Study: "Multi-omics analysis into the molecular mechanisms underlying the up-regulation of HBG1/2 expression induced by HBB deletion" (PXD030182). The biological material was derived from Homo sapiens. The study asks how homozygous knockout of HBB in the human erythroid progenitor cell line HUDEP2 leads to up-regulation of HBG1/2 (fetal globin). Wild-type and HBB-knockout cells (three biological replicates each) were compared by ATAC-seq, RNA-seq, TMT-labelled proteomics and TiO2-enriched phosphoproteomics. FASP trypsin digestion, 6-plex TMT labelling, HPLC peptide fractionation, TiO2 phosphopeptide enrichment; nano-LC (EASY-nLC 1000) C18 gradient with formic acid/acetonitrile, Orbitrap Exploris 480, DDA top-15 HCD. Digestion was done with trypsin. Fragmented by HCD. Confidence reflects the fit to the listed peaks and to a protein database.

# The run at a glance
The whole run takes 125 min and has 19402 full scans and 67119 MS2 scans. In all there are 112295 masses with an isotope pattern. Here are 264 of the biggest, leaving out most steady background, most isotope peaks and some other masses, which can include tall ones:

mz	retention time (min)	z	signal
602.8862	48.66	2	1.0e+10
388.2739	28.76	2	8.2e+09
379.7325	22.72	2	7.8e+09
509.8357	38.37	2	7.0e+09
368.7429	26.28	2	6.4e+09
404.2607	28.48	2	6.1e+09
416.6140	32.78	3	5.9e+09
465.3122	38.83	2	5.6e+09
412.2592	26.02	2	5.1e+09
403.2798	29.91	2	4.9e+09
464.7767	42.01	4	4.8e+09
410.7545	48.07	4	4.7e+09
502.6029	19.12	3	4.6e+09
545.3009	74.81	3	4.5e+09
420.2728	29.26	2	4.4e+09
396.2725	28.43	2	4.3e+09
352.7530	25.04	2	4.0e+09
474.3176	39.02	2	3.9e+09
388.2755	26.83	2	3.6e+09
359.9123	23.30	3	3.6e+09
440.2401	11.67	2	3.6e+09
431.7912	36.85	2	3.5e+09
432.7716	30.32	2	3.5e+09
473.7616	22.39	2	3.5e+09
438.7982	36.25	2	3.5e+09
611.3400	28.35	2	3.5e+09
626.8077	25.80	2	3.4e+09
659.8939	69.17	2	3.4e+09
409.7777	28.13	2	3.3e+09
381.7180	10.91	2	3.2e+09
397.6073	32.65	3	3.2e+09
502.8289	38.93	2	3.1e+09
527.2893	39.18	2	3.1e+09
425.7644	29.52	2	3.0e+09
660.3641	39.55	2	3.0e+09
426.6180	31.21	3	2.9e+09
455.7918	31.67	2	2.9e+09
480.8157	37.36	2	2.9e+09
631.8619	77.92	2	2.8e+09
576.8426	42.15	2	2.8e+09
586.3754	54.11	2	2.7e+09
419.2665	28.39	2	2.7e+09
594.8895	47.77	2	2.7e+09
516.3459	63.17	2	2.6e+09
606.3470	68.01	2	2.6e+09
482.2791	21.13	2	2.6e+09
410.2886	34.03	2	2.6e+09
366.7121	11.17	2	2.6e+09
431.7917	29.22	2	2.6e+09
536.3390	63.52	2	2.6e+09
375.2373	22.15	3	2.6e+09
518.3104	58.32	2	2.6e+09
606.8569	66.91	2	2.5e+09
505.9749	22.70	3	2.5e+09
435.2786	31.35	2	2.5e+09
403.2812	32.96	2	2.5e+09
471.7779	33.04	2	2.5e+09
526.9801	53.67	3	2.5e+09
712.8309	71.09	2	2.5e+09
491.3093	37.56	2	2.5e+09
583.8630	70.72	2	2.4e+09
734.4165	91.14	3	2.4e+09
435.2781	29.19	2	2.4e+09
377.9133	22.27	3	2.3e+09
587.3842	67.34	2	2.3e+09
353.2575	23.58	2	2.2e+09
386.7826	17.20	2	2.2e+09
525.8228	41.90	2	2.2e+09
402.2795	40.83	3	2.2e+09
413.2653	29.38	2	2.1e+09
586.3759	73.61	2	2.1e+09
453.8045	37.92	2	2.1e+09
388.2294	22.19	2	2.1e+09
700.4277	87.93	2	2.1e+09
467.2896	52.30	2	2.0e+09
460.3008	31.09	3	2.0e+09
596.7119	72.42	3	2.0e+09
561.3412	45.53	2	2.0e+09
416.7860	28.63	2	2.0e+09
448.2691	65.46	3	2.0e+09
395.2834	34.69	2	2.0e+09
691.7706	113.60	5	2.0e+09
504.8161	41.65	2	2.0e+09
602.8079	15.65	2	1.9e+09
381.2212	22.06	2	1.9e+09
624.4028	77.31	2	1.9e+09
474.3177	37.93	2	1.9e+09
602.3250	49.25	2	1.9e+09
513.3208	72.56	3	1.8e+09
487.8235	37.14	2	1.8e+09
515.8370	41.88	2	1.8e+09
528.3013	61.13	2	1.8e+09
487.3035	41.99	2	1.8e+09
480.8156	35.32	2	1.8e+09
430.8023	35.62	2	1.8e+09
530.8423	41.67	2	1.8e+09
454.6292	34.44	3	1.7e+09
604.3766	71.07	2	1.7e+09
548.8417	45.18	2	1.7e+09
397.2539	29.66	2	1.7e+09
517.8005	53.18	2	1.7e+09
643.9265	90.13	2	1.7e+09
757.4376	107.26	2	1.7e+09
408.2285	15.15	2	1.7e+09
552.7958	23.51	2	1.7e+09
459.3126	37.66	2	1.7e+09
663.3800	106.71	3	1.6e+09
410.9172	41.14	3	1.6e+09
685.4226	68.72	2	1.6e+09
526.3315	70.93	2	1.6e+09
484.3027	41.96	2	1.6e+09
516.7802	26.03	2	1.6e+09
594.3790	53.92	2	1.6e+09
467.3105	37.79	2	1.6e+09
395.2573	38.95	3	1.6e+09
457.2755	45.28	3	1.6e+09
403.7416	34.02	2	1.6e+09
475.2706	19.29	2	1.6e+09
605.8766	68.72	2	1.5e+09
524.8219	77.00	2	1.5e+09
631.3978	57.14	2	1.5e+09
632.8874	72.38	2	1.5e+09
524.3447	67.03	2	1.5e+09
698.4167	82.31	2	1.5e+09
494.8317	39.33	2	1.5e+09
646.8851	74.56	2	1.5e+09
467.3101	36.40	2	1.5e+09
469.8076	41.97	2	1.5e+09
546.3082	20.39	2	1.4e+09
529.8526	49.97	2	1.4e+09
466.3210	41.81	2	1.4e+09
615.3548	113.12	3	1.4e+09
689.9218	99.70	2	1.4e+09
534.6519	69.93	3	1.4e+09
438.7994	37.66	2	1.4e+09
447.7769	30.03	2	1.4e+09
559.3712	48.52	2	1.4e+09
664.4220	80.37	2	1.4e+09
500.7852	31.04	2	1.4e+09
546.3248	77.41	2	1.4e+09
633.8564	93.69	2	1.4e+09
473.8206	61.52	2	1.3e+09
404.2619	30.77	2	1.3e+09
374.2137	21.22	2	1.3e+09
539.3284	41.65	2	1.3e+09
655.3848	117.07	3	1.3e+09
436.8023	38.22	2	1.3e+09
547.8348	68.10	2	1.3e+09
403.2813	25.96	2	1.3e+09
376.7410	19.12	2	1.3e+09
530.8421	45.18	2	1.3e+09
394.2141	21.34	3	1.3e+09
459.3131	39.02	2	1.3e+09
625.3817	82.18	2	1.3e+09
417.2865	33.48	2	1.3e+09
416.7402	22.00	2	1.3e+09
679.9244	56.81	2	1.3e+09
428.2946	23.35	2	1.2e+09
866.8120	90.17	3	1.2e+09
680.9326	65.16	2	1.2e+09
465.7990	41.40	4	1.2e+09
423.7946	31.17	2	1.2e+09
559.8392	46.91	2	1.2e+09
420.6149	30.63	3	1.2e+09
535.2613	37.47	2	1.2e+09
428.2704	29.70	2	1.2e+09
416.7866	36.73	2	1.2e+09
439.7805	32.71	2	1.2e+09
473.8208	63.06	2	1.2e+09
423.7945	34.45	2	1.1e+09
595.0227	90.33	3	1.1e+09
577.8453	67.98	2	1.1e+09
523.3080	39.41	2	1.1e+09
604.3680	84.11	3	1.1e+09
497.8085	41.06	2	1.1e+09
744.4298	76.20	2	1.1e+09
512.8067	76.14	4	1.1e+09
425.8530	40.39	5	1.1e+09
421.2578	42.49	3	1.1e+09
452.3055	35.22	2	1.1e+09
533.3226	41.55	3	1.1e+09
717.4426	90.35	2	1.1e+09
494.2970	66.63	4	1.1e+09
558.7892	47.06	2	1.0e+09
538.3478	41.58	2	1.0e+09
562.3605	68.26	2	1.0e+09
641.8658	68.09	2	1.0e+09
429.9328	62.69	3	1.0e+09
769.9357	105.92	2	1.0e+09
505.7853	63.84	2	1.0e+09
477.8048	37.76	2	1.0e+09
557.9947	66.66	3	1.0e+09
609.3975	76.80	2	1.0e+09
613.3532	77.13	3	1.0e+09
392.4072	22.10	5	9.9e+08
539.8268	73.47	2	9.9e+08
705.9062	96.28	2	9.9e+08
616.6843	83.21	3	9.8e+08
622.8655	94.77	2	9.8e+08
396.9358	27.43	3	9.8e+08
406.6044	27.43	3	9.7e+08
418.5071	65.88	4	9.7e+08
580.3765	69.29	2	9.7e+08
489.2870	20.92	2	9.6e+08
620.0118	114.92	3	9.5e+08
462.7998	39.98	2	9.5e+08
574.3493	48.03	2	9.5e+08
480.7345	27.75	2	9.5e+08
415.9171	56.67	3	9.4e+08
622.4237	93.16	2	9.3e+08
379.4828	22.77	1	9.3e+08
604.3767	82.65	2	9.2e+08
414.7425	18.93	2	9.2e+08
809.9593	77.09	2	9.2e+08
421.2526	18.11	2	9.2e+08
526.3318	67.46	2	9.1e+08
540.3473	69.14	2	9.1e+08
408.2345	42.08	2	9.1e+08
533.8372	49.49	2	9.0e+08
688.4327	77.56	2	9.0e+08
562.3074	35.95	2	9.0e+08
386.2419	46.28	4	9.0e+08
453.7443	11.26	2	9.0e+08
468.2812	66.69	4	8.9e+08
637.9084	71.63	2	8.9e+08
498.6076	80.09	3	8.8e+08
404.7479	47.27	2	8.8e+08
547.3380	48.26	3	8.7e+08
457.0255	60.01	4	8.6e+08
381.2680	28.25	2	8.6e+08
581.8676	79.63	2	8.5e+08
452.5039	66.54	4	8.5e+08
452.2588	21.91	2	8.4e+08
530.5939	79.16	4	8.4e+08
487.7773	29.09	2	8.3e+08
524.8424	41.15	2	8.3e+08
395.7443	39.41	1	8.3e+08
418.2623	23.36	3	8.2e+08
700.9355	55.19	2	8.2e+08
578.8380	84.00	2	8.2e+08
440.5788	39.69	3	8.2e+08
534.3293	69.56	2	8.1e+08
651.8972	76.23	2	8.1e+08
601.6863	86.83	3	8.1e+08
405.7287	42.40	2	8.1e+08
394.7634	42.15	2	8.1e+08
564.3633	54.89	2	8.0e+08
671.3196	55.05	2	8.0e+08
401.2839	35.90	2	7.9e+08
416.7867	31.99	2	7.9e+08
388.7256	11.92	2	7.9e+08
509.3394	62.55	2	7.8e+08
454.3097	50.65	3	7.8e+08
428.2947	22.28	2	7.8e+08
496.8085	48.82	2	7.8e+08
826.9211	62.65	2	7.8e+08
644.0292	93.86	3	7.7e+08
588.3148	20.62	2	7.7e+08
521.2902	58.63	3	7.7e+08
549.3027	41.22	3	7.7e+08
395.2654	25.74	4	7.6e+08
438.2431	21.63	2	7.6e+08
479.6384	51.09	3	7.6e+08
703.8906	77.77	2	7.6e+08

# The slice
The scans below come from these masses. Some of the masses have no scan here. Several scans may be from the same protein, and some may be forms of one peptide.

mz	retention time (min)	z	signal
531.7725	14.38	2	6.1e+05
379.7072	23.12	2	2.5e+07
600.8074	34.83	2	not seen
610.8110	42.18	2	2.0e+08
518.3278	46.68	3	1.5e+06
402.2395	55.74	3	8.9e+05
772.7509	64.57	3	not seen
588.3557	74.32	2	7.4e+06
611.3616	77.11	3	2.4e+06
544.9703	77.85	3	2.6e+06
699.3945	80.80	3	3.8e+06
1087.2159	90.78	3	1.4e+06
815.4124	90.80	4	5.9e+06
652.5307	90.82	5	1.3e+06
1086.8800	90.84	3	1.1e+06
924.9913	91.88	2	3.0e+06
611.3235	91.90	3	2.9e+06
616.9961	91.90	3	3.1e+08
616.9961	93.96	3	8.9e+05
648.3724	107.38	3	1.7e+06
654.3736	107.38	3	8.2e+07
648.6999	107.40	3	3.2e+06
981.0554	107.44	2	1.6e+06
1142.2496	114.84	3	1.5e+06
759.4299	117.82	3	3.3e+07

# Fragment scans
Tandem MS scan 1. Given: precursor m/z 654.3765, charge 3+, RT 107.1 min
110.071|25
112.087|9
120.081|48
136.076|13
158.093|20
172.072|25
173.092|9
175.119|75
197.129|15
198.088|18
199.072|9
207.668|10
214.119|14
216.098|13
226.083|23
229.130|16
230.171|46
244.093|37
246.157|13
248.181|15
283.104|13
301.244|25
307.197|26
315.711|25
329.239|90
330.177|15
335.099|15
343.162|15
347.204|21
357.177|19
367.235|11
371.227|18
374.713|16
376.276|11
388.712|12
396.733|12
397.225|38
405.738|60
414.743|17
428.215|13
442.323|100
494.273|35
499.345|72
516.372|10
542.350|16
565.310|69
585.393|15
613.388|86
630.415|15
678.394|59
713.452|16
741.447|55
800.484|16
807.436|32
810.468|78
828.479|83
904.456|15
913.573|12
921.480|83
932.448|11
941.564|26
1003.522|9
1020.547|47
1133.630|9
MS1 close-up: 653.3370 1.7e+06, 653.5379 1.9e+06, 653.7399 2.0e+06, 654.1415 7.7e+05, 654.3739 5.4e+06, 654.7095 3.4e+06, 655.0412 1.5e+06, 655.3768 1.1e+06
Sequences that fit:
* (+229.16)-VIGNQSLVNELAFTAR (0.90)
Annotation:
imm R-NH3 112.087
imm F 120.081
y(1)-NH3 158.093
int GN 172.072
int TA 173.092
y(1) 175.119
int QS-H2O 198.088
int VN 214.119
int QS 216.098
int NE-H2O 226.083
y(2)-NH3 229.130
cleaved tag 230.171
int NE 244.093
y(2) 246.157
a(1) 301.244
b(1) 329.239
y(3)-NH3 330.177
int VNE 343.162
y(3) 347.204
int NEL 357.177
int NELA 428.215
b(2) 442.323
y(4) 494.273
b(3) 499.345
y(5) 565.310
a(4) 585.393
b(4) 613.388
y(6) 678.394
a(5) 713.452
b(5) 741.447
a(6) 800.484
y(7) 807.436
b(6)-H2O 810.468
b(6) 828.479
y(8)-NH3 904.456
a(7) 913.573
y(8) 921.480
b(7) 941.564
y(9)-NH3 1003.522
y(9) 1020.547
y(10) 1133.630

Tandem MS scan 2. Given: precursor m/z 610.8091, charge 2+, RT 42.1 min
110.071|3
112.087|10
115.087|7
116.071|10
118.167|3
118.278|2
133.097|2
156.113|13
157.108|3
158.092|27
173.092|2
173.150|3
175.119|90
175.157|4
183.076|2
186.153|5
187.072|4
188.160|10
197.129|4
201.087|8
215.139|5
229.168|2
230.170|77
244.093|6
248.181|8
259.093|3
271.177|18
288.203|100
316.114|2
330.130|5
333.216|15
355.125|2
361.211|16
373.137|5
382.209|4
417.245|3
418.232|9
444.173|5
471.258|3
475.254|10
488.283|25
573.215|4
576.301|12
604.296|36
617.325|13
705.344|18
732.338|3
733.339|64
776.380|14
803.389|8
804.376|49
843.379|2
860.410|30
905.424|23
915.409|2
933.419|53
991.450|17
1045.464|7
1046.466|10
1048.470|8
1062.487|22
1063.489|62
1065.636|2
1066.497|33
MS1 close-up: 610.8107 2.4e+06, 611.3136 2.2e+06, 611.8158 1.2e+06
Sequences that fit:
* (+229.16)-MGGEEAEIR (0.99)
Annotation:
imm R-NH3 112.087
y(1)-H2O 157.108
y(1)-NH3 158.092
int EA-CO 173.092
y(1) 175.119
int EA-H2O 183.076
int GE 187.072
int EA 201.087
cleaved tag 230.170
int GGE 244.093
int EE 259.093
y(2)-NH3 271.177
y(2) 288.203
int GEE 316.114
int EEA 330.130
a(1) 333.216
b(1) 361.211
int GGEE 373.137
y(3) 417.245
b(2) 418.232
y(4)-NH3 471.258
b(3) 475.254
y(4) 488.283
a(4) 576.301
b(4) 604.296
y(5) 617.325
a(5) 705.344
b(5) 733.339
a(6) 776.380
y(7) 803.389
b(6) 804.376
y(8)-NH3 843.379
y(8) 860.410
a(7) 905.424
b(7)-H2O 915.409
b(7) 933.419

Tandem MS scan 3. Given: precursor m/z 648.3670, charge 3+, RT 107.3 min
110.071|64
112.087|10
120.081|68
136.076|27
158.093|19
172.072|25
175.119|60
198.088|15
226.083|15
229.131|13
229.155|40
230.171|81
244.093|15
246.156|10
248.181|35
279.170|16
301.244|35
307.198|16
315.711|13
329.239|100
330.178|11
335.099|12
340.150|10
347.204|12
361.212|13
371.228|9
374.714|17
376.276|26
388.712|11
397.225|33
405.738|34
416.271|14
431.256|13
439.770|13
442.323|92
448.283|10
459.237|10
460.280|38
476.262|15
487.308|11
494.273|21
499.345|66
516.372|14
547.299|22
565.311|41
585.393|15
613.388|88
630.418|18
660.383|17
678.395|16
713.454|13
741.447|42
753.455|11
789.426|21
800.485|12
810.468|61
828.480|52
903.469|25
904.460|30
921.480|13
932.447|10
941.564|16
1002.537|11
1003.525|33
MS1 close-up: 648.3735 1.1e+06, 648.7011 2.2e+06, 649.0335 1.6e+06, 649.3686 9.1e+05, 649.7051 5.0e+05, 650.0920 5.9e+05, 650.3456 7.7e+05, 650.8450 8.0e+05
Compared with scan 1, this peptide measures about 18.03 Da lighter. The peaks in common include scan 1's b(6), b(7), y(1), y(2), y(3), y(4), y(5) and y(6). Shifted by that mass: that scan's y(8) to 903.469, y(9) to 1002.537.
Sequences that fit:
* (+229.16)-VIGNQSLVNE(-18.01)LAFTAR (0.65)
* (+229.16)-VIGNQS(-18.01)LVNELAFTAR (0.15)
Annotation (first sequence):
imm R-NH3 112.087
imm F 120.081
y(1)-NH3 158.093
int GN 172.072
y(1) 175.119
int NE(-18.01)-CO 198.088
int NE(-18.01) 226.083
y(2)-NH3 229.131
cleaved tag 230.171
y(2) 246.156
a(1) 301.244
b(1) 329.239
y(3)-NH3 330.178
y(3) 347.204
b(2) 442.323
y(4)-H2O 476.262
y(4) 494.273
b(3) 499.345
y(5)-H2O 547.299
y(5) 565.311
a(4) 585.393
b(4) 613.388
y(6)-H2O 660.383
y(6) 678.395
a(5) 713.454
b(5) 741.447
y(7) 789.426
a(6) 800.485
b(6)-H2O 810.468
b(6) 828.480
y(8) 903.469
b(7) 941.564
y(9) 1002.537

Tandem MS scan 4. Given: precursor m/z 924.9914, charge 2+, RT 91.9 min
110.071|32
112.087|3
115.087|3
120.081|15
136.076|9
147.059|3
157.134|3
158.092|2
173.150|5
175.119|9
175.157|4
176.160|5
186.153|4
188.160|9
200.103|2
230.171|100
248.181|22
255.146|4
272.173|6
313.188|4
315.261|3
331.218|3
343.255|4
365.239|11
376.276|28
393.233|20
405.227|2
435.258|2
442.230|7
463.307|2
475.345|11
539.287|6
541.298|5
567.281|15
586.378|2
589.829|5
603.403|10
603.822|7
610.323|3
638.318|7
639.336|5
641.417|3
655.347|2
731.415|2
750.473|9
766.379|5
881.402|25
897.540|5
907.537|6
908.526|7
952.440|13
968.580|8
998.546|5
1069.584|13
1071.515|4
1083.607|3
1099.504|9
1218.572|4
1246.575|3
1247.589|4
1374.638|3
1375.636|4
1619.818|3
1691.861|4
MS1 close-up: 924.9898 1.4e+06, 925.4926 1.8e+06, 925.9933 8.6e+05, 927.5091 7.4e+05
Sequences that fit:
* [+229.1629]-YC[+71.0371]AQDAFFQVK[+229.1629] (0.90)
Annotation:
imm F 120.081
imm Y 136.076
int AQ 200.103
cleaved tag 230.171
a(1) 365.239
y(1) 376.276
b(1) 393.233
y(2) 475.345
a(2) 539.287
b(2) 567.281
y(3)-NH3 586.378
y(3) 603.403
a(3) 610.323
b(3) 638.318
y(4) 750.473
b(4) 766.379
b(5) 881.402
y(5) 897.540
b(6) 952.440
y(6) 968.580
a(7) 1071.515
y(7) 1083.607
b(7) 1099.504
b(8) 1246.575
b(8) isotope 1247.589
b(9) 1374.638
b(9) isotope 1375.636

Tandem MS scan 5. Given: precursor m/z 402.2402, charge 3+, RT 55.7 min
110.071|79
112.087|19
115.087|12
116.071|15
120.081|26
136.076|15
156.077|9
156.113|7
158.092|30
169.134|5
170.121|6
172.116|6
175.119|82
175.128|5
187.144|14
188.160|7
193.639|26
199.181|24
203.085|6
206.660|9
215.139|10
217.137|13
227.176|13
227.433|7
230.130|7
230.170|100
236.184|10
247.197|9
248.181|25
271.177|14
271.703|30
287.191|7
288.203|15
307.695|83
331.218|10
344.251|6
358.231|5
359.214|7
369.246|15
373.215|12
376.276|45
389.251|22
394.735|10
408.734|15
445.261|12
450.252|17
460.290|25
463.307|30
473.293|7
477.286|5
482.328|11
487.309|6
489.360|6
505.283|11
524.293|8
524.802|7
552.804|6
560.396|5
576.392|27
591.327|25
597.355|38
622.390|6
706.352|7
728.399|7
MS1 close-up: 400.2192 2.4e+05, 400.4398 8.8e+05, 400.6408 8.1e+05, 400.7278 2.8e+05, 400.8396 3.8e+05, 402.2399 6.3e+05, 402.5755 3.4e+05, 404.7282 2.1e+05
Sequences that fit:
* (+229.16)-RLN(+0.98)MATLR (0.99)
Annotation:
imm R-NH3 112.087
y(1)-NH3 158.092
y(1) 175.119
b(1)++ 193.639
cleaved tag 230.170
y(2)-NH3 271.177
y(2) 288.203
b(3)++ 307.695
b(4)++ 373.215
y(3) 389.251
b(5)++ 408.734
b(6)-H2O++ 450.252
y(4) 460.290
b(2)-NH3 482.328
y(5) 591.327
b(3)-NH3 597.355
y(6) 706.352
b(4)-NH3 728.399

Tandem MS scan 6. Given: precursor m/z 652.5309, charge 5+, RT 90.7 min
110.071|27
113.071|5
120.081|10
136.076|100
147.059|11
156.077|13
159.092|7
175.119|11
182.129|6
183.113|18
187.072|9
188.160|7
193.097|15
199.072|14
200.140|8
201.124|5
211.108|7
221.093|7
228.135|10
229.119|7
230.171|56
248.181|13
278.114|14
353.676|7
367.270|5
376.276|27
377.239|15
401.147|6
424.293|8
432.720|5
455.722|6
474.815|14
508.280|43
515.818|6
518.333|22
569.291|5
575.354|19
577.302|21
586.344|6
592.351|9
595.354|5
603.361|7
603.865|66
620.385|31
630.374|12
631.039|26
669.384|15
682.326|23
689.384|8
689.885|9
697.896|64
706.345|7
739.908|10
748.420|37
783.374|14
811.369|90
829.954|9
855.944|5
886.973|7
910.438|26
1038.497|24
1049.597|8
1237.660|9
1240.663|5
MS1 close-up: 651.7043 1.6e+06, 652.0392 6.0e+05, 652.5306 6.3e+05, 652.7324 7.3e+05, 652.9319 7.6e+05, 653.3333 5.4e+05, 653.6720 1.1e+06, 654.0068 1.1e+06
Sequences that fit:
* [+229.1629]-FMC[+71.0371]EVQVEGYNYTGMGNSTNK[+229.1629]K[+229.1629] (0.90)
Annotation:
imm F 120.081
imm Y 136.076
int EG 187.072
int GY-CO 193.097
int VQ-CO 200.140
int EV-CO 201.124
int EV-H2O 211.108
int GY 221.093
int VQ 228.135
int EV 229.119
cleaved tag 230.171
int YN 278.114
y(2)++ 367.270
y(1) 376.276
b(1) 377.239
y(3)++ 424.293
y(4)++ 474.815
b(2) 508.280
y(5)++ 518.333
y(6)++ 575.354
y(7)-NH3++ 595.354
y(7)++ 603.865
y(8)++ 669.384
b(3) 682.326
y(9)-NH3++ 689.384
y(9)-NH3++ isotope 689.885
y(9)++ 697.896
y(10)-NH3++ 739.908
y(10)++ 748.420
a(4) 783.374
b(4) 811.369
y(11)++ 829.954
y(12)++ 886.973
b(5) 910.438
b(6) 1038.497

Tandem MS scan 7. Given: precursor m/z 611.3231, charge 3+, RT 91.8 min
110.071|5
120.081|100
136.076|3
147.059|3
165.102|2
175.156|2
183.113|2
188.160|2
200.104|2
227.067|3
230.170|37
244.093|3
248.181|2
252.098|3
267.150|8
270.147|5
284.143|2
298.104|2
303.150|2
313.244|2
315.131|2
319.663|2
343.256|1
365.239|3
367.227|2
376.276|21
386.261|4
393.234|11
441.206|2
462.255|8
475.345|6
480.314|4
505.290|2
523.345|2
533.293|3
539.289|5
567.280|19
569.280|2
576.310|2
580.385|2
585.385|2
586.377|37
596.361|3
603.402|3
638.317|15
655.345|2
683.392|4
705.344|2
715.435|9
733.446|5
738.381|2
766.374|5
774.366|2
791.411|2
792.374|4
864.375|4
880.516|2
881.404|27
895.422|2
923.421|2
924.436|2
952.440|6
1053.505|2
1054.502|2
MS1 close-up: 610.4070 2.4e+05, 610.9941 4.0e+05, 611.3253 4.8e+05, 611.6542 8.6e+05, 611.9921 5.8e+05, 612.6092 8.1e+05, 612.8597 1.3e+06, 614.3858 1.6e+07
Sequences that fit: no reliable match

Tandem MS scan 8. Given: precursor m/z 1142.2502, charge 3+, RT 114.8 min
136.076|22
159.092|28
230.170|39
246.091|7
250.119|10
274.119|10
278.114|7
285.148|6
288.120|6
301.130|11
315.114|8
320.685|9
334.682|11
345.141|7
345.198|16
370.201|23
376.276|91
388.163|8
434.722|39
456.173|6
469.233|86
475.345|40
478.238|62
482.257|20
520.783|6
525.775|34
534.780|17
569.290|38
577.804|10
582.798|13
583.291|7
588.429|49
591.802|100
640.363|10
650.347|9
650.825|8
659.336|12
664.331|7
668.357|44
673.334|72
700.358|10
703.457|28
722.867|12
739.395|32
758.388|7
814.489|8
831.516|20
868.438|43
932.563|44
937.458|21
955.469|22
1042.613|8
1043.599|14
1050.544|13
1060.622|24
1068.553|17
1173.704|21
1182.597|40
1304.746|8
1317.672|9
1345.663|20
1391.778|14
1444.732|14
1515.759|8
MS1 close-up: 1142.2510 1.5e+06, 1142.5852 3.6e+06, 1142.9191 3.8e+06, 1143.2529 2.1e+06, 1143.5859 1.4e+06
Sequences that fit:
* (+229.16)-DHSVAESLNYVASWNMSMLQTQDLVK(+229.16) (0.99)
Annotation:
imm Y 136.076
imm W 159.092
cleaved tag 230.170
int NM 246.091
int NY-CO 250.119
int SW 274.119
int NY 278.114
b(3)++ 285.148
int AES 288.120
int WN 301.130
b(4)++ 334.682
int TQD 345.141
b(1) 345.198
b(5)++ 370.201
y(1) 376.276
int SWN 388.163
b(6)++ 434.722
b(7)-H2O++ 469.233
y(2) 475.345
b(7)++ 478.238
b(2) 482.257
b(8)-H2O++ 525.775
b(8)++ 534.780
b(3) 569.290
b(9)-H2O++ 582.798
b(9)-NH3++ 583.291
y(3) 588.429
b(9)++ 591.802
a(4) 640.363
b(4)-H2O 650.347
b(10)-H2O++ 664.331
b(4) 668.357
b(10)++ 673.334
y(4) 703.457
b(11)++ 722.867
b(5) 739.395
b(12)++ 758.388
y(5)-NH3 814.489
y(5) 831.516
b(6) 868.438
y(6) 932.563
b(7)-H2O 937.458
b(7) 955.469
y(7)-H2O 1042.613
y(7)-NH3 1043.599
b(8)-H2O 1050.544
y(7) 1060.622
b(8) 1068.553
y(8) 1173.704
b(9) 1182.597
y(9) 1304.746
a(10) 1317.672
b(10) 1345.663
y(10) 1391.778
b(11) 1444.732
b(12) 1515.759

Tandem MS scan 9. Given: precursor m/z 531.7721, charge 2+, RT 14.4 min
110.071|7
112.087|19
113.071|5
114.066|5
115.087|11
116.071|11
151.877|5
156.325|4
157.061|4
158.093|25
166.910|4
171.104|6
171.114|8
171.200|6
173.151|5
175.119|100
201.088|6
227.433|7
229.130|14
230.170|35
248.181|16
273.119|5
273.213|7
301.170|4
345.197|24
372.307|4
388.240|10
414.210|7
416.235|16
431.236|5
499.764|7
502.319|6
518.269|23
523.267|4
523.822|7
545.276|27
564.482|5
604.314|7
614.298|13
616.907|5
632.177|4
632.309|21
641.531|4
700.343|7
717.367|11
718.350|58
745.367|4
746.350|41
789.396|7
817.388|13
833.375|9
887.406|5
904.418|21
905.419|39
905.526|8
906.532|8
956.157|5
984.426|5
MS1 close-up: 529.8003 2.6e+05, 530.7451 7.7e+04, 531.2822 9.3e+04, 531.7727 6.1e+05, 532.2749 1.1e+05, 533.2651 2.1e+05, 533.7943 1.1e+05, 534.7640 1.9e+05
Sequences that fit:
* (+229.16)-DAQ(+0.98)SNAAR (0.99)
Annotation:
imm R-NH3 112.087
y(1)-NH3 158.093
y(1) 175.119
int AQ(+0.98) 201.088
y(2)-NH3 229.130
cleaved tag 230.170
int SNA 273.119
b(1) 345.197
a(2) 388.240
y(4)-NH3 414.210
b(2) 416.235
y(4) 431.236
y(5) 518.269
b(3) 545.276
a(4) 604.314
b(4)-H2O 614.298
b(4) 632.309
y(7)-H2O 700.343
y(7) 718.350
b(5) 746.350
a(6) 789.396
b(6) 817.388

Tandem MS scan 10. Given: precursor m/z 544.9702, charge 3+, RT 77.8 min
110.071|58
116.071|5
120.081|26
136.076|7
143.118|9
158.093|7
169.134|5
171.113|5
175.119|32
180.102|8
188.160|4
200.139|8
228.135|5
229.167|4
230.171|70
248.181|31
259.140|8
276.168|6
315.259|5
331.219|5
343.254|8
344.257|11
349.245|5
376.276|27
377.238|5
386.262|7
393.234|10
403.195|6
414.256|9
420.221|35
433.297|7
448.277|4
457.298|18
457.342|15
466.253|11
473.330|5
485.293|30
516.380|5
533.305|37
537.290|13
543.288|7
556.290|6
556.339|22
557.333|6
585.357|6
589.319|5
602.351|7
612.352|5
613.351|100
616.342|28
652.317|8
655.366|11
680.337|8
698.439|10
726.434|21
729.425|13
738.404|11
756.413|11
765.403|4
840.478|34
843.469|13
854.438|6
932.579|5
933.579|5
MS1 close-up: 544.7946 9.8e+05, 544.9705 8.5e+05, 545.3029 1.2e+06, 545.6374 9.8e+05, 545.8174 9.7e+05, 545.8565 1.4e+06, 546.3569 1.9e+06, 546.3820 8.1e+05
Sequences that fit:
* (+229.16)-PSAAGINLM(+15.99)IGSTR (0.99)
Annotation:
int GI-CO 143.118
y(1)-NH3 158.093
int GI 171.113
y(1) 175.119
int IN-CO 200.139
int IN 228.135
cleaved tag 230.171
y(2)-NH3 259.140
y(2) 276.168
a(2) 386.262
y(4)-NH3 403.195
b(2) 414.256
y(4) 420.221
a(3) 457.298
b(3) 485.293
y(5) 533.305
a(5) 585.357
b(5) 613.351
y(6)-CH4SO 616.342
y(6) 680.337
a(6) 698.439
b(6) 726.434
y(7)-CH4SO 729.425
b(7) 840.478
y(8)-CH4SO 843.469

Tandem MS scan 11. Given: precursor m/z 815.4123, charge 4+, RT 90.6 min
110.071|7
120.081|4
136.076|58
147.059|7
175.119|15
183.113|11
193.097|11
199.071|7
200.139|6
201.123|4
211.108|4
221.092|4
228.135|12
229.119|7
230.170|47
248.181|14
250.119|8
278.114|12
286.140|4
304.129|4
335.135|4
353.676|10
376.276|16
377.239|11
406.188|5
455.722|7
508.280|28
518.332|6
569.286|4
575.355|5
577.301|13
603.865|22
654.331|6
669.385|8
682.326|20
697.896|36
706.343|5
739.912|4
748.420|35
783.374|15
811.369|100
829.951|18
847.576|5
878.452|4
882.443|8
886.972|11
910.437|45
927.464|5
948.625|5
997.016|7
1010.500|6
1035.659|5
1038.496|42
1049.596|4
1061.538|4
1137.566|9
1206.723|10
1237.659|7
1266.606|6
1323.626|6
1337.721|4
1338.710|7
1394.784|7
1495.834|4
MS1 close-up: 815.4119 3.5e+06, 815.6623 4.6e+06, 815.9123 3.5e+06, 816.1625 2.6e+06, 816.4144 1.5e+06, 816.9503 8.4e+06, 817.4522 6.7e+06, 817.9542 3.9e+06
The same neutral mass as scan 6, in a different charge state and at about the same time. Recurring here: scan 6's y(5)++, y(6)++, y(7)++, y(8)++, y(9)++, y(10)++, y(11)++ and y(12)++.
Sequences that fit:
* [+229.1629]-FMC[+71.0371]EVQVEGYNYTGMGNSTNK[+229.1629]K[+229.1629] (0.90)
Annotation:
imm F 120.081
imm Y 136.076
int GY-CO 193.097
int VQ-CO 200.139
int EV-CO 201.123
int EV-H2O 211.108
int GY 221.092
int VQ 228.135
int EV 229.119
cleaved tag 230.170
int YN-CO 250.119
int YN 278.114
int VEG 286.140
int GYN 335.135
y(1) 376.276
b(1) 377.239
b(2) 508.280
y(5)++ 518.332
y(6)++ 575.355
y(7)++ 603.865
a(3) 654.331
y(8)++ 669.385
b(3) 682.326
y(9)++ 697.896
y(10)-NH3++ 739.912
y(10)++ 748.420
a(4) 783.374
b(4) 811.369
y(11)++ 829.951
y(3) 847.576
y(12)-NH3++ 878.452
a(5) 882.443
y(12)++ 886.972
b(5) 910.437
y(4) 948.625
y(14)++ 997.016
a(6) 1010.500
y(5) 1035.659
b(6) 1038.496
y(15)++ 1061.538
b(7) 1137.566
y(7) 1206.723
b(8) 1266.606
b(9) 1323.626
y(9) 1394.784
y(10) 1495.834

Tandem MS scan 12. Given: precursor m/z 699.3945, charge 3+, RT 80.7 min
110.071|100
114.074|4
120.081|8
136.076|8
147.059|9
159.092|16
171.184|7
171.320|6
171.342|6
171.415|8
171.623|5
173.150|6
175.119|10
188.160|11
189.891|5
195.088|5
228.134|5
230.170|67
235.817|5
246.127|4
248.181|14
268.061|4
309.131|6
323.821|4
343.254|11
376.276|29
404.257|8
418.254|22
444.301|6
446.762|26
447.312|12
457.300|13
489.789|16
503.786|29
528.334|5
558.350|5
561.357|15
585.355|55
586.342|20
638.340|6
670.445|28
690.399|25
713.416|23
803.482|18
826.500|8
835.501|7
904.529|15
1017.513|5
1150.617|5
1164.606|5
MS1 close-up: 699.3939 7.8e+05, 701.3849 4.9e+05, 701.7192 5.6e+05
Sequences that fit:
* (+229.16)-LNAGLHGNWTLENAK(+229.16) (0.99)
Annotation:
imm H 110.071
imm W 159.092
int HG 195.088
cleaved tag 230.170
int HGN 309.131
b(1) 343.254
y(1) 376.276
b(6)++ 418.254
b(7)++ 446.762
y(2) 447.312
b(2) 457.300
b(8)++ 503.786
b(3) 528.334
y(3) 561.357
b(4) 585.355
b(10)-H2O++ 638.340
y(4) 690.399
y(5) 803.482
b(6) 835.501
y(6) 904.529

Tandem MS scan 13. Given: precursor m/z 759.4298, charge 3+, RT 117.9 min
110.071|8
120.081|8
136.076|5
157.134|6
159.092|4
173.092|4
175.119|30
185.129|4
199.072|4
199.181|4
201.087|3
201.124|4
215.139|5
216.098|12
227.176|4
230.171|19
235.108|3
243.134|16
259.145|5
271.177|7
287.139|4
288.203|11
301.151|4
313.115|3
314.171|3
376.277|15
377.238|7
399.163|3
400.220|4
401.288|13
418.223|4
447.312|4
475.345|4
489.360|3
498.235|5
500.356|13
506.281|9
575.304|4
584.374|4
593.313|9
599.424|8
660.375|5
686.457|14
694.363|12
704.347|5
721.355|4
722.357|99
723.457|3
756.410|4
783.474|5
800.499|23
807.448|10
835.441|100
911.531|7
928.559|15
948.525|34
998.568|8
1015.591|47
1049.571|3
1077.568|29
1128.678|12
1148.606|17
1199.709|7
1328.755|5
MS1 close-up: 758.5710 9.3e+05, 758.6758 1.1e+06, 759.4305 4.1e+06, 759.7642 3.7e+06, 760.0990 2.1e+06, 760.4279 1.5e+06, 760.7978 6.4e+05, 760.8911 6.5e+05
Sequences that fit:
* (+229.16)-FESEILEAISQNSVVIIR (0.99)
Annotation:
imm F 120.081
int AI-CO 157.134
int EA-CO 173.092
y(1) 175.119
int AI 185.129
int IL-CO 199.181
int EA 201.087
int IS 201.124
int EI-CO 215.139
int SQ 216.098
int IL 227.176
cleaved tag 230.171
int EI 243.134
y(2)-NH3 271.177
y(2) 288.203
int NSV 301.151
int LEA 314.171
b(1) 377.238
int AISQ 400.220
y(3) 401.288
y(4) 500.356
b(2) 506.281
b(3)-H2O 575.304
b(3) 593.313
y(5) 599.424
y(6) 686.457
a(4) 694.363
b(4)-H2O 704.347
b(4) 722.357
y(7)-NH3 783.474
y(7) 800.499
a(5) 807.448
b(5) 835.441
y(8)-NH3 911.531
y(8) 928.559
b(6) 948.525
y(9)-NH3 998.568
y(9) 1015.591
a(7) 1049.571
b(7) 1077.568
y(10) 1128.678
b(8) 1148.606
y(11) 1199.709
y(12) 1328.755

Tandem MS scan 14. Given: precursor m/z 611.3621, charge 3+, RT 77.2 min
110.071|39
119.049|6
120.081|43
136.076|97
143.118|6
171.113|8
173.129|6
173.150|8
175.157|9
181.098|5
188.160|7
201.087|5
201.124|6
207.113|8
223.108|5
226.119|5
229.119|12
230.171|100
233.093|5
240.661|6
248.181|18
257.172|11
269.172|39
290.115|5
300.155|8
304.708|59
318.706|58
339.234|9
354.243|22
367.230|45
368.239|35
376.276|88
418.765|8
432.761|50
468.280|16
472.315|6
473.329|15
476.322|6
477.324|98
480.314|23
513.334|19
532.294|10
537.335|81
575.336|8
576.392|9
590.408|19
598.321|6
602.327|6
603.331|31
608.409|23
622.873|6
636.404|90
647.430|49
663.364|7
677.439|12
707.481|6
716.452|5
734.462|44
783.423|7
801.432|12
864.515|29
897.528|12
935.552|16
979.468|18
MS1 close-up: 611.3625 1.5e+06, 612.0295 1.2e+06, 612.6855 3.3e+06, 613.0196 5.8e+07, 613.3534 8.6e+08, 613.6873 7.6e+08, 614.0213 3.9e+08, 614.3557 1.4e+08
Sequences that fit:
* (+229.16)-HLGVVEAYSGLTK(+229.16) (0.99)
Annotation:
imm H 110.071
imm Y 136.076
int LG-CO 143.118
int LG 171.113
int EA 201.087
int VE-CO 201.124
int VE 229.119
cleaved tag 230.171
b(2)++ 240.661
b(3)++ 269.172
int VEA 300.155
b(4)++ 318.706
a(1) 339.234
b(1) 367.230
b(5)++ 368.239
y(1) 376.276
b(6)++ 432.761
b(7)++ 468.280
y(2) 477.324
b(2) 480.314
b(3) 537.335
y(3) 590.408
a(4) 608.409
b(4) 636.404
y(4) 647.430
y(5)-H2O 716.452
y(5) 734.462
b(6) 864.515
y(6) 897.528
b(7) 935.552

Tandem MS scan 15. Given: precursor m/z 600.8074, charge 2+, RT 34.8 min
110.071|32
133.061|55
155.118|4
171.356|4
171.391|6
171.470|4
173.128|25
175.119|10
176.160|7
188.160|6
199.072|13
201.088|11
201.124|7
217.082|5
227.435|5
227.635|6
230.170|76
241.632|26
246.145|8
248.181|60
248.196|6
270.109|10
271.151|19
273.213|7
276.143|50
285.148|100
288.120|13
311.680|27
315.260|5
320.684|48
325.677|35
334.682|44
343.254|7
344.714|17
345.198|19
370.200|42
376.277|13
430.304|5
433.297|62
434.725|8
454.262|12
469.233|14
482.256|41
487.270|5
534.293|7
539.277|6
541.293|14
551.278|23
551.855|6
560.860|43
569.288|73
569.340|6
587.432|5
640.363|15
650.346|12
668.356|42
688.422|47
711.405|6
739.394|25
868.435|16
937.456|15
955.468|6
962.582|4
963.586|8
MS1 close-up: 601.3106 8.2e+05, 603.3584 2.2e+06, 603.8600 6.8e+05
Against scan 8, this peptide measures about 2224.13 Da lighter. The peaks in common include that scan's b(3), b(4), b(4)++, b(5), b(5)++, b(6), b(6)++ and b(7).
Sequences that fit:
* (+229.16)-DHSVAESLN (0.99)
Annotation:
imm H 110.071
y(1) 133.061
cleaved tag 230.170
y(2) 246.145
int AES-H2O 270.109
int AES 288.120
b(4)-H2O++ 325.677
b(4)++ 334.682
b(1) 345.198
b(5)++ 370.200
b(6)++ 434.725
a(2) 454.262
b(7)-H2O++ 469.233
b(2) 482.256
a(3) 541.293
b(3)-H2O 551.278
b(3) 569.288
a(4) 640.363
b(4)-H2O 650.346
b(4) 668.356
b(5) 739.394
b(6) 868.435
b(7)-H2O 937.456
b(7) 955.468

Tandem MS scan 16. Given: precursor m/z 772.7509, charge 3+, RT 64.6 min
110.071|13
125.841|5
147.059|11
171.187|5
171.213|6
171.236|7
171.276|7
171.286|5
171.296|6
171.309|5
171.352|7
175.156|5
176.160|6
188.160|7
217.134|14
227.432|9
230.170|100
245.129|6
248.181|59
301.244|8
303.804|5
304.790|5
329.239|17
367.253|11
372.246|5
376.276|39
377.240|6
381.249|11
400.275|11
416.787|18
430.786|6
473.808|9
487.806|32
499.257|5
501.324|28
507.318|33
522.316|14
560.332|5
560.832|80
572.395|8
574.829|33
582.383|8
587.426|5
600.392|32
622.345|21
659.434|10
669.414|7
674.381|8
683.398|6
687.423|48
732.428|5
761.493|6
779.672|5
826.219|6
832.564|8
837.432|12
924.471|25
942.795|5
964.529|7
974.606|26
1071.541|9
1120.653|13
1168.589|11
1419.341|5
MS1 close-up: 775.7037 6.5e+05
Sequences that fit:
* [+229.1629]-K[+229.1629]SSVNC[+71.0371]PFSSQDMK[+229.1629] (0.90)
Annotation:
cleaved tag 230.170
b(3)-H2O++ 372.246
y(1) 376.276
b(3)++ 381.249
b(4)++ 430.786
b(5)++ 487.806
y(2) 507.318
b(6)++ 574.829
b(1) 587.426
y(3) 622.345
b(3) 761.493
y(5) 837.432
y(6) 924.471
b(5) 974.606
y(7) 1071.541
y(8) 1168.589

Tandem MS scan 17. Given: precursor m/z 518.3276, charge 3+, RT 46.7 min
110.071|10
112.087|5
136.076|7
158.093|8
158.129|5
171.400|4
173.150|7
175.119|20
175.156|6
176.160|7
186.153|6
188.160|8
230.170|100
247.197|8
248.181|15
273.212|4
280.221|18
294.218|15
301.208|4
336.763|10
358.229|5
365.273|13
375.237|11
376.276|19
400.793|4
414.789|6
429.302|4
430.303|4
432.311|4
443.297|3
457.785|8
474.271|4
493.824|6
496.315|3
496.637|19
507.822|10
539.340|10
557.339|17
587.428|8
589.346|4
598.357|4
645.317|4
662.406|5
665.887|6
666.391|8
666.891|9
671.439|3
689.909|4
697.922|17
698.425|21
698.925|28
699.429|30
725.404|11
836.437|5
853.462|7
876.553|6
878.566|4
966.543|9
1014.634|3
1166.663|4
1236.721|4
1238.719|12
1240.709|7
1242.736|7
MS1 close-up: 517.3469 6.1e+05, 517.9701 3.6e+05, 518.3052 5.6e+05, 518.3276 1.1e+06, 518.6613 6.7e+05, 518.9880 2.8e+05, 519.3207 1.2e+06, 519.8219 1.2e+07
Sequences that fit:
* (+229.16)-K(+229.16)IQGEYK(+229.16) (0.99)
Annotation:
imm Y 136.076
cleaved tag 230.170
b(1)++ 294.218
y(1) 376.276
b(3)++ 414.789
b(4)++ 443.297
b(5)++ 507.822
y(2) 539.340
b(1) 587.428
y(4) 725.404
y(5)-NH3 836.437
y(5) 853.462
y(6) 966.543
b(5) 1014.634

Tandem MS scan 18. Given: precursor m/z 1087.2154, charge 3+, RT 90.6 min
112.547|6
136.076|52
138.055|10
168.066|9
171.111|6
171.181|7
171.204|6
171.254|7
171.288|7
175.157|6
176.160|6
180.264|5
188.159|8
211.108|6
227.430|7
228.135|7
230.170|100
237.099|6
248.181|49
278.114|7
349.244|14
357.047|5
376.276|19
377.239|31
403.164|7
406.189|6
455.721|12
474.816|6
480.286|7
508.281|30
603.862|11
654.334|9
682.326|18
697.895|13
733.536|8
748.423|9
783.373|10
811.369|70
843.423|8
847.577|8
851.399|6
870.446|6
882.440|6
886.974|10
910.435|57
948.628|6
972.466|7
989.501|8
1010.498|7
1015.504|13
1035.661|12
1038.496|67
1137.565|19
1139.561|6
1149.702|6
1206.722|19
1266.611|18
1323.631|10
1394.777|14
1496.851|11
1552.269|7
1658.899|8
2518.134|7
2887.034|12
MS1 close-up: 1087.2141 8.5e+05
Sequences that fit:
* [+229.1629]-FMC[+71.0371]EVQVEGYNYTGMGNSTNK[+229.1629]K[+229.1629] as its M+1 isotope (0.90)
Annotation:
imm Y 136.076
int VQ 228.135
cleaved tag 230.170
int YN 278.114
a(1) 349.244
y(1) 376.276
b(1) 377.239
int C[+71.0371]EV 403.164
y(4)++ 474.816
a(2) 480.286
b(2) 508.281
y(7)++ 603.862
a(3) 654.334
b(3) 682.326
y(9)++ 697.895
y(2) 733.536
y(10)++ 748.423
a(4) 783.373
b(4) 811.369
y(3) 847.577
a(5) 882.440
y(12)++ 886.974
b(5) 910.435
y(4) 948.628
a(6) 1010.498
y(5) 1035.661
b(6) 1038.496
b(7) 1137.565
y(6) 1149.702
y(7) 1206.722
b(8) 1266.611
b(9) 1323.631
y(9) 1394.777
y(11) 1658.899

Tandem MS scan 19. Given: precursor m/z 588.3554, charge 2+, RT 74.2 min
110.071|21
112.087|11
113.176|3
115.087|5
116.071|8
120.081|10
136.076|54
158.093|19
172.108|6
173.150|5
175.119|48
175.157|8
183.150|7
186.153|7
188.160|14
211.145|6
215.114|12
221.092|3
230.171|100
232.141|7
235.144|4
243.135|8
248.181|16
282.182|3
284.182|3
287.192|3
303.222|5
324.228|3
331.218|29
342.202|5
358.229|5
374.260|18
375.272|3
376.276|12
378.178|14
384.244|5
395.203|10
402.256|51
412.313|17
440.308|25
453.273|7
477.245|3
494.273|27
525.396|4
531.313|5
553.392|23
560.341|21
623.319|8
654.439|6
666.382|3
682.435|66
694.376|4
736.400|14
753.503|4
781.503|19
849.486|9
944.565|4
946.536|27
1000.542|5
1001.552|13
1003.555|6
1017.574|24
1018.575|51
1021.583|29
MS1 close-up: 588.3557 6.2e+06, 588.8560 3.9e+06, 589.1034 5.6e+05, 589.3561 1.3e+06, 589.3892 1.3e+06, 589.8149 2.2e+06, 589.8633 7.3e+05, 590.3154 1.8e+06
Sequences that fit:
* (+229.16)-PIIEVYGR (0.99)
Annotation:
imm R-NH3 112.087
imm Y 136.076
y(1)-NH3 158.093
y(1) 175.119
y(2)-NH3 215.114
cleaved tag 230.171
y(2) 232.141
int IEV 342.202
y(3)-NH3 378.178
y(3) 395.203
a(2) 412.313
b(2) 440.308
y(4)-NH3 477.245
y(4) 494.273
a(3) 525.396
b(3) 553.392
y(5) 623.319
a(4) 654.439
b(4) 682.435
y(6) 736.400
a(5) 753.503
b(5) 781.503
y(7) 849.486
b(6) 944.565

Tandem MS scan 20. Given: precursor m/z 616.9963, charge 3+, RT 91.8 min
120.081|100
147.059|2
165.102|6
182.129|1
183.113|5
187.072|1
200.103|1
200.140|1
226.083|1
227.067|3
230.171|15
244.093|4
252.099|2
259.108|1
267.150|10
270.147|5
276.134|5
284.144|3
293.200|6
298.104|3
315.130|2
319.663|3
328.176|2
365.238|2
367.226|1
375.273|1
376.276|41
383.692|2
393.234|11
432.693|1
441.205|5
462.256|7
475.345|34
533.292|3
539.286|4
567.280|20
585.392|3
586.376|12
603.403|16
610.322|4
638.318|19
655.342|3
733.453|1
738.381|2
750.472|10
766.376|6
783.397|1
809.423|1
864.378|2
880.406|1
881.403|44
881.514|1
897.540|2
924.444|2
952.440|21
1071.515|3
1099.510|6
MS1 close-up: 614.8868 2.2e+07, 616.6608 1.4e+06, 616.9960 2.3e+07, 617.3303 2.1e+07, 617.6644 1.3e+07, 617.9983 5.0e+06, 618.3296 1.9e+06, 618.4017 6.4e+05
Same neutral mass as scan 4, at another charge and at about the same time. The peaks in common include that scan's b(5), b(6), b(7), y(1), y(2), y(3), y(4) and y(5).
Sequences that fit:
* [+229.1629]-YC[+71.0371]AQDAFFQVK[+229.1629] (0.90)
Annotation:
imm F 120.081
int DA 187.072
int AQ 200.103
cleaved tag 230.171
int QD 244.093
int FQ 276.134
int AQD 315.130
a(1) 365.238
y(4)-NH3++ 367.226
y(1) 376.276
b(1) 393.234
y(2) 475.345
a(2) 539.286
b(2) 567.280
y(3)-H2O 585.392
y(3)-NH3 586.376
y(3) 603.403
a(3) 610.322
b(3) 638.318
a(4) 738.381
y(4) 750.472
b(4) 766.376
b(5)-NH3 864.378
b(5) 881.403
y(5) 897.540
a(6) 924.444
b(6) 952.440
a(7) 1071.515
b(7) 1099.510

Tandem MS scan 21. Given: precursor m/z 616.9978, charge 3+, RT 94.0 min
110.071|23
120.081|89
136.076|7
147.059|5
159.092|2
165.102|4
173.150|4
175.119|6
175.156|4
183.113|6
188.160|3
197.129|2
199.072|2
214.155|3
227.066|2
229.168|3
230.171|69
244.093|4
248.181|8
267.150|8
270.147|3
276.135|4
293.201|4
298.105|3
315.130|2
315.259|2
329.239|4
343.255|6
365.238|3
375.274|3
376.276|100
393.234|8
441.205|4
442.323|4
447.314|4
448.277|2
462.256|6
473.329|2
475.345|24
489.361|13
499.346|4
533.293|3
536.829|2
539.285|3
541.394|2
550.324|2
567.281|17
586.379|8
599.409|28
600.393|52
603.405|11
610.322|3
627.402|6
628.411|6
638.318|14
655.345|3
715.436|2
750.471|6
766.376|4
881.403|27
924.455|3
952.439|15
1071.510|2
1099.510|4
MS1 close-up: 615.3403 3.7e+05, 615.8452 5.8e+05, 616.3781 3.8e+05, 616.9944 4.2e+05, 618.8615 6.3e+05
Same neutral mass as scan 4, in a different charge state, but 2 min later. Shared peaks include scan 4's b(4), b(5), b(6), b(7), y(1), y(2), y(3) and y(4).
Sequences that fit:
* [+229.1629]-YC[+71.0371]AQDAFFQVK[+229.1629] (0.90)
Annotation:
imm F 120.081
imm Y 136.076
cleaved tag 230.171
int QD 244.093
int FQ 276.135
int AQD 315.130
a(1) 365.238
y(1) 376.276
b(1) 393.234
y(2) 475.345
a(2) 539.285
b(2) 567.281
y(3)-NH3 586.379
y(3) 603.405
a(3) 610.322
b(3) 638.318
y(4) 750.471
b(4) 766.376
b(5) 881.403
b(6) 952.439
a(7) 1071.510
b(7) 1099.510

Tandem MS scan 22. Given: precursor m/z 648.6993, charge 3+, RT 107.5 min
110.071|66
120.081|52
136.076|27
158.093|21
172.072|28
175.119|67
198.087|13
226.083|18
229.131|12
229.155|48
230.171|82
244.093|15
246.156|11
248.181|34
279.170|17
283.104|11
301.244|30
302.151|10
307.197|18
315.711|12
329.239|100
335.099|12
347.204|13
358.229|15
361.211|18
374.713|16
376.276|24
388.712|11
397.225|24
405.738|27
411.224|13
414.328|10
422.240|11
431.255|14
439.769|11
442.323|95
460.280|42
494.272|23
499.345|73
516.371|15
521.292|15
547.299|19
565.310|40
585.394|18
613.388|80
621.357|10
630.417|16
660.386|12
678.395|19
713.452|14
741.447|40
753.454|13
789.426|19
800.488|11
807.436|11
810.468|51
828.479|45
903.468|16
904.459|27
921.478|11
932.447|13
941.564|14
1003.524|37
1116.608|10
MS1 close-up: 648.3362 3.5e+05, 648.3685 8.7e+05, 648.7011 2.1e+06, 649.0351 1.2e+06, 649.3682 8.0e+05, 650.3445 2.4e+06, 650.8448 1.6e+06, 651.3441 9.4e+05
Compared with scan 1, the neutral mass is about 17.03 Da lighter. Recurring here: that scan's b(7), y(1), y(2), y(3), y(4), y(5), y(6) and y(7). Moved by the same mass: that scan's y(8) to 904.459, y(9) to 1003.524, y(10) to 1116.608.
Sequences that fit:
* (+229.16)-VIGNQSLVN(-17.03)ELAFTAR (0.60)
Annotation:
imm F 120.081
y(1)-NH3 158.093
int GN 172.072
y(1) 175.119
y(2)-NH3 229.131
cleaved tag 230.171
y(2) 246.156
a(1) 301.244
b(1) 329.239
y(3) 347.204
a(2) 414.328
b(2) 442.323
y(4) 494.272
b(3) 499.345
y(5)-H2O 547.299
y(5) 565.310
a(4) 585.394
b(4) 613.388
y(6)-H2O 660.386
y(6) 678.395
a(5) 713.452
b(5) 741.447
y(7)-H2O 789.426
a(6) 800.488
y(7) 807.436
b(6)-H2O 810.468
b(6) 828.479
y(8) 904.459
b(7) 941.564
y(9) 1003.524
y(10) 1116.608

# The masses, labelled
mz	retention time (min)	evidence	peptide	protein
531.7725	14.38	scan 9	(+229.16)-DAQ(+0.98)SNAAR	DHX9
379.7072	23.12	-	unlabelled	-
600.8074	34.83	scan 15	(+229.16)-DHSVAESLN	ECH1
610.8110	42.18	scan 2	(+229.16)-MGGEEAEIR	DHX9
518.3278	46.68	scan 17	(+229.16)-K(+229.16)IQGEYK(+229.16)	DHX9
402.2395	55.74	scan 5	(+229.16)-RLN(+0.98)MATLR	DHX9
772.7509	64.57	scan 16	[+229.1629]-K[+229.1629]SSVNC[+71.0371]PFSSQDMK[+229.1629]	DHX9
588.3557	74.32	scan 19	(+229.16)-PIIEVYGR	DHX9
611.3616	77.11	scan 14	(+229.16)-HLGVVEAYSGLTK(+229.16)	DHX9
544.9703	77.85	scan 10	(+229.16)-PSAAGINLM(+15.99)IGSTR	DHX9
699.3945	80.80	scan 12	(+229.16)-LNAGLHGNWTLENAK(+229.16)	DHX9
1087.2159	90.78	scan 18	[+229.1629]-FMC[+71.0371]EVQVEGYNYTGMGNSTNK[+229.1629]K[+229.1629] as its M+1 isotope	DHX9
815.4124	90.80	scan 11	[+229.1629]-FMC[+71.0371]EVQVEGYNYTGMGNSTNK[+229.1629]K[+229.1629]	DHX9
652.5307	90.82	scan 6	[+229.1629]-FMC[+71.0371]EVQVEGYNYTGMGNSTNK[+229.1629]K[+229.1629]	DHX9
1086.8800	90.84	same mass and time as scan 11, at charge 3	[+229.1629]-FMC[+71.0371]EVQVEGYNYTGMGNSTNK[+229.1629]K[+229.1629]	DHX9
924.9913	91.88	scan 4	[+229.1629]-YC[+71.0371]AQDAFFQVK[+229.1629]	ECH1
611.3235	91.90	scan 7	unlabelled	-
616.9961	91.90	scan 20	[+229.1629]-YC[+71.0371]AQDAFFQVK[+229.1629]	ECH1
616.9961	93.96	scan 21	[+229.1629]-YC[+71.0371]AQDAFFQVK[+229.1629]	ECH1
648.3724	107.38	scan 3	(+229.16)-VIGNQSLVNE(-18.01)LAFTAR (uncertain)	ECH1, if the peptide is right
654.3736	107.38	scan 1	(+229.16)-VIGNQSLVNELAFTAR	ECH1
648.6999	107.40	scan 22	(+229.16)-VIGNQSLVN(-17.03)ELAFTAR (uncertain)	ECH1, if the peptide is right
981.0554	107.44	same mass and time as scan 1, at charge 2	(+229.16)-VIGNQSLVNELAFTAR	ECH1
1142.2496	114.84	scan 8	(+229.16)-DHSVAESLNYVASWNMSMLQTQDLVK(+229.16)	ECH1
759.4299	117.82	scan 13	(+229.16)-FESEILEAISQNSVVIIR	DHX9

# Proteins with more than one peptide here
- Scans 1, 4, 8, 15, 20 and 21: 4 peptides of Delta(3,5)-Delta(2,4)-dienoyl-CoA isomerase, mitochondrial (ECH1, Q13011). These scans cover residues 186-196, 215-230 and 284-309 of its 328 residues. Scans 3 and 22 may belong here too.
- Scans 2, 5, 6, 9, 10, 11, 12, 13, 14, 16, 17, 18 and 19: 11 peptides of ATP-dependent RNA helicase A (DHX9, Q08211). These scans cover residues 34-63, 168-182, 193-199, 252-264, 393-410, 559-566, 930-938, 944-951, 1024-1037 and 1141-1154 of its 1270 residues.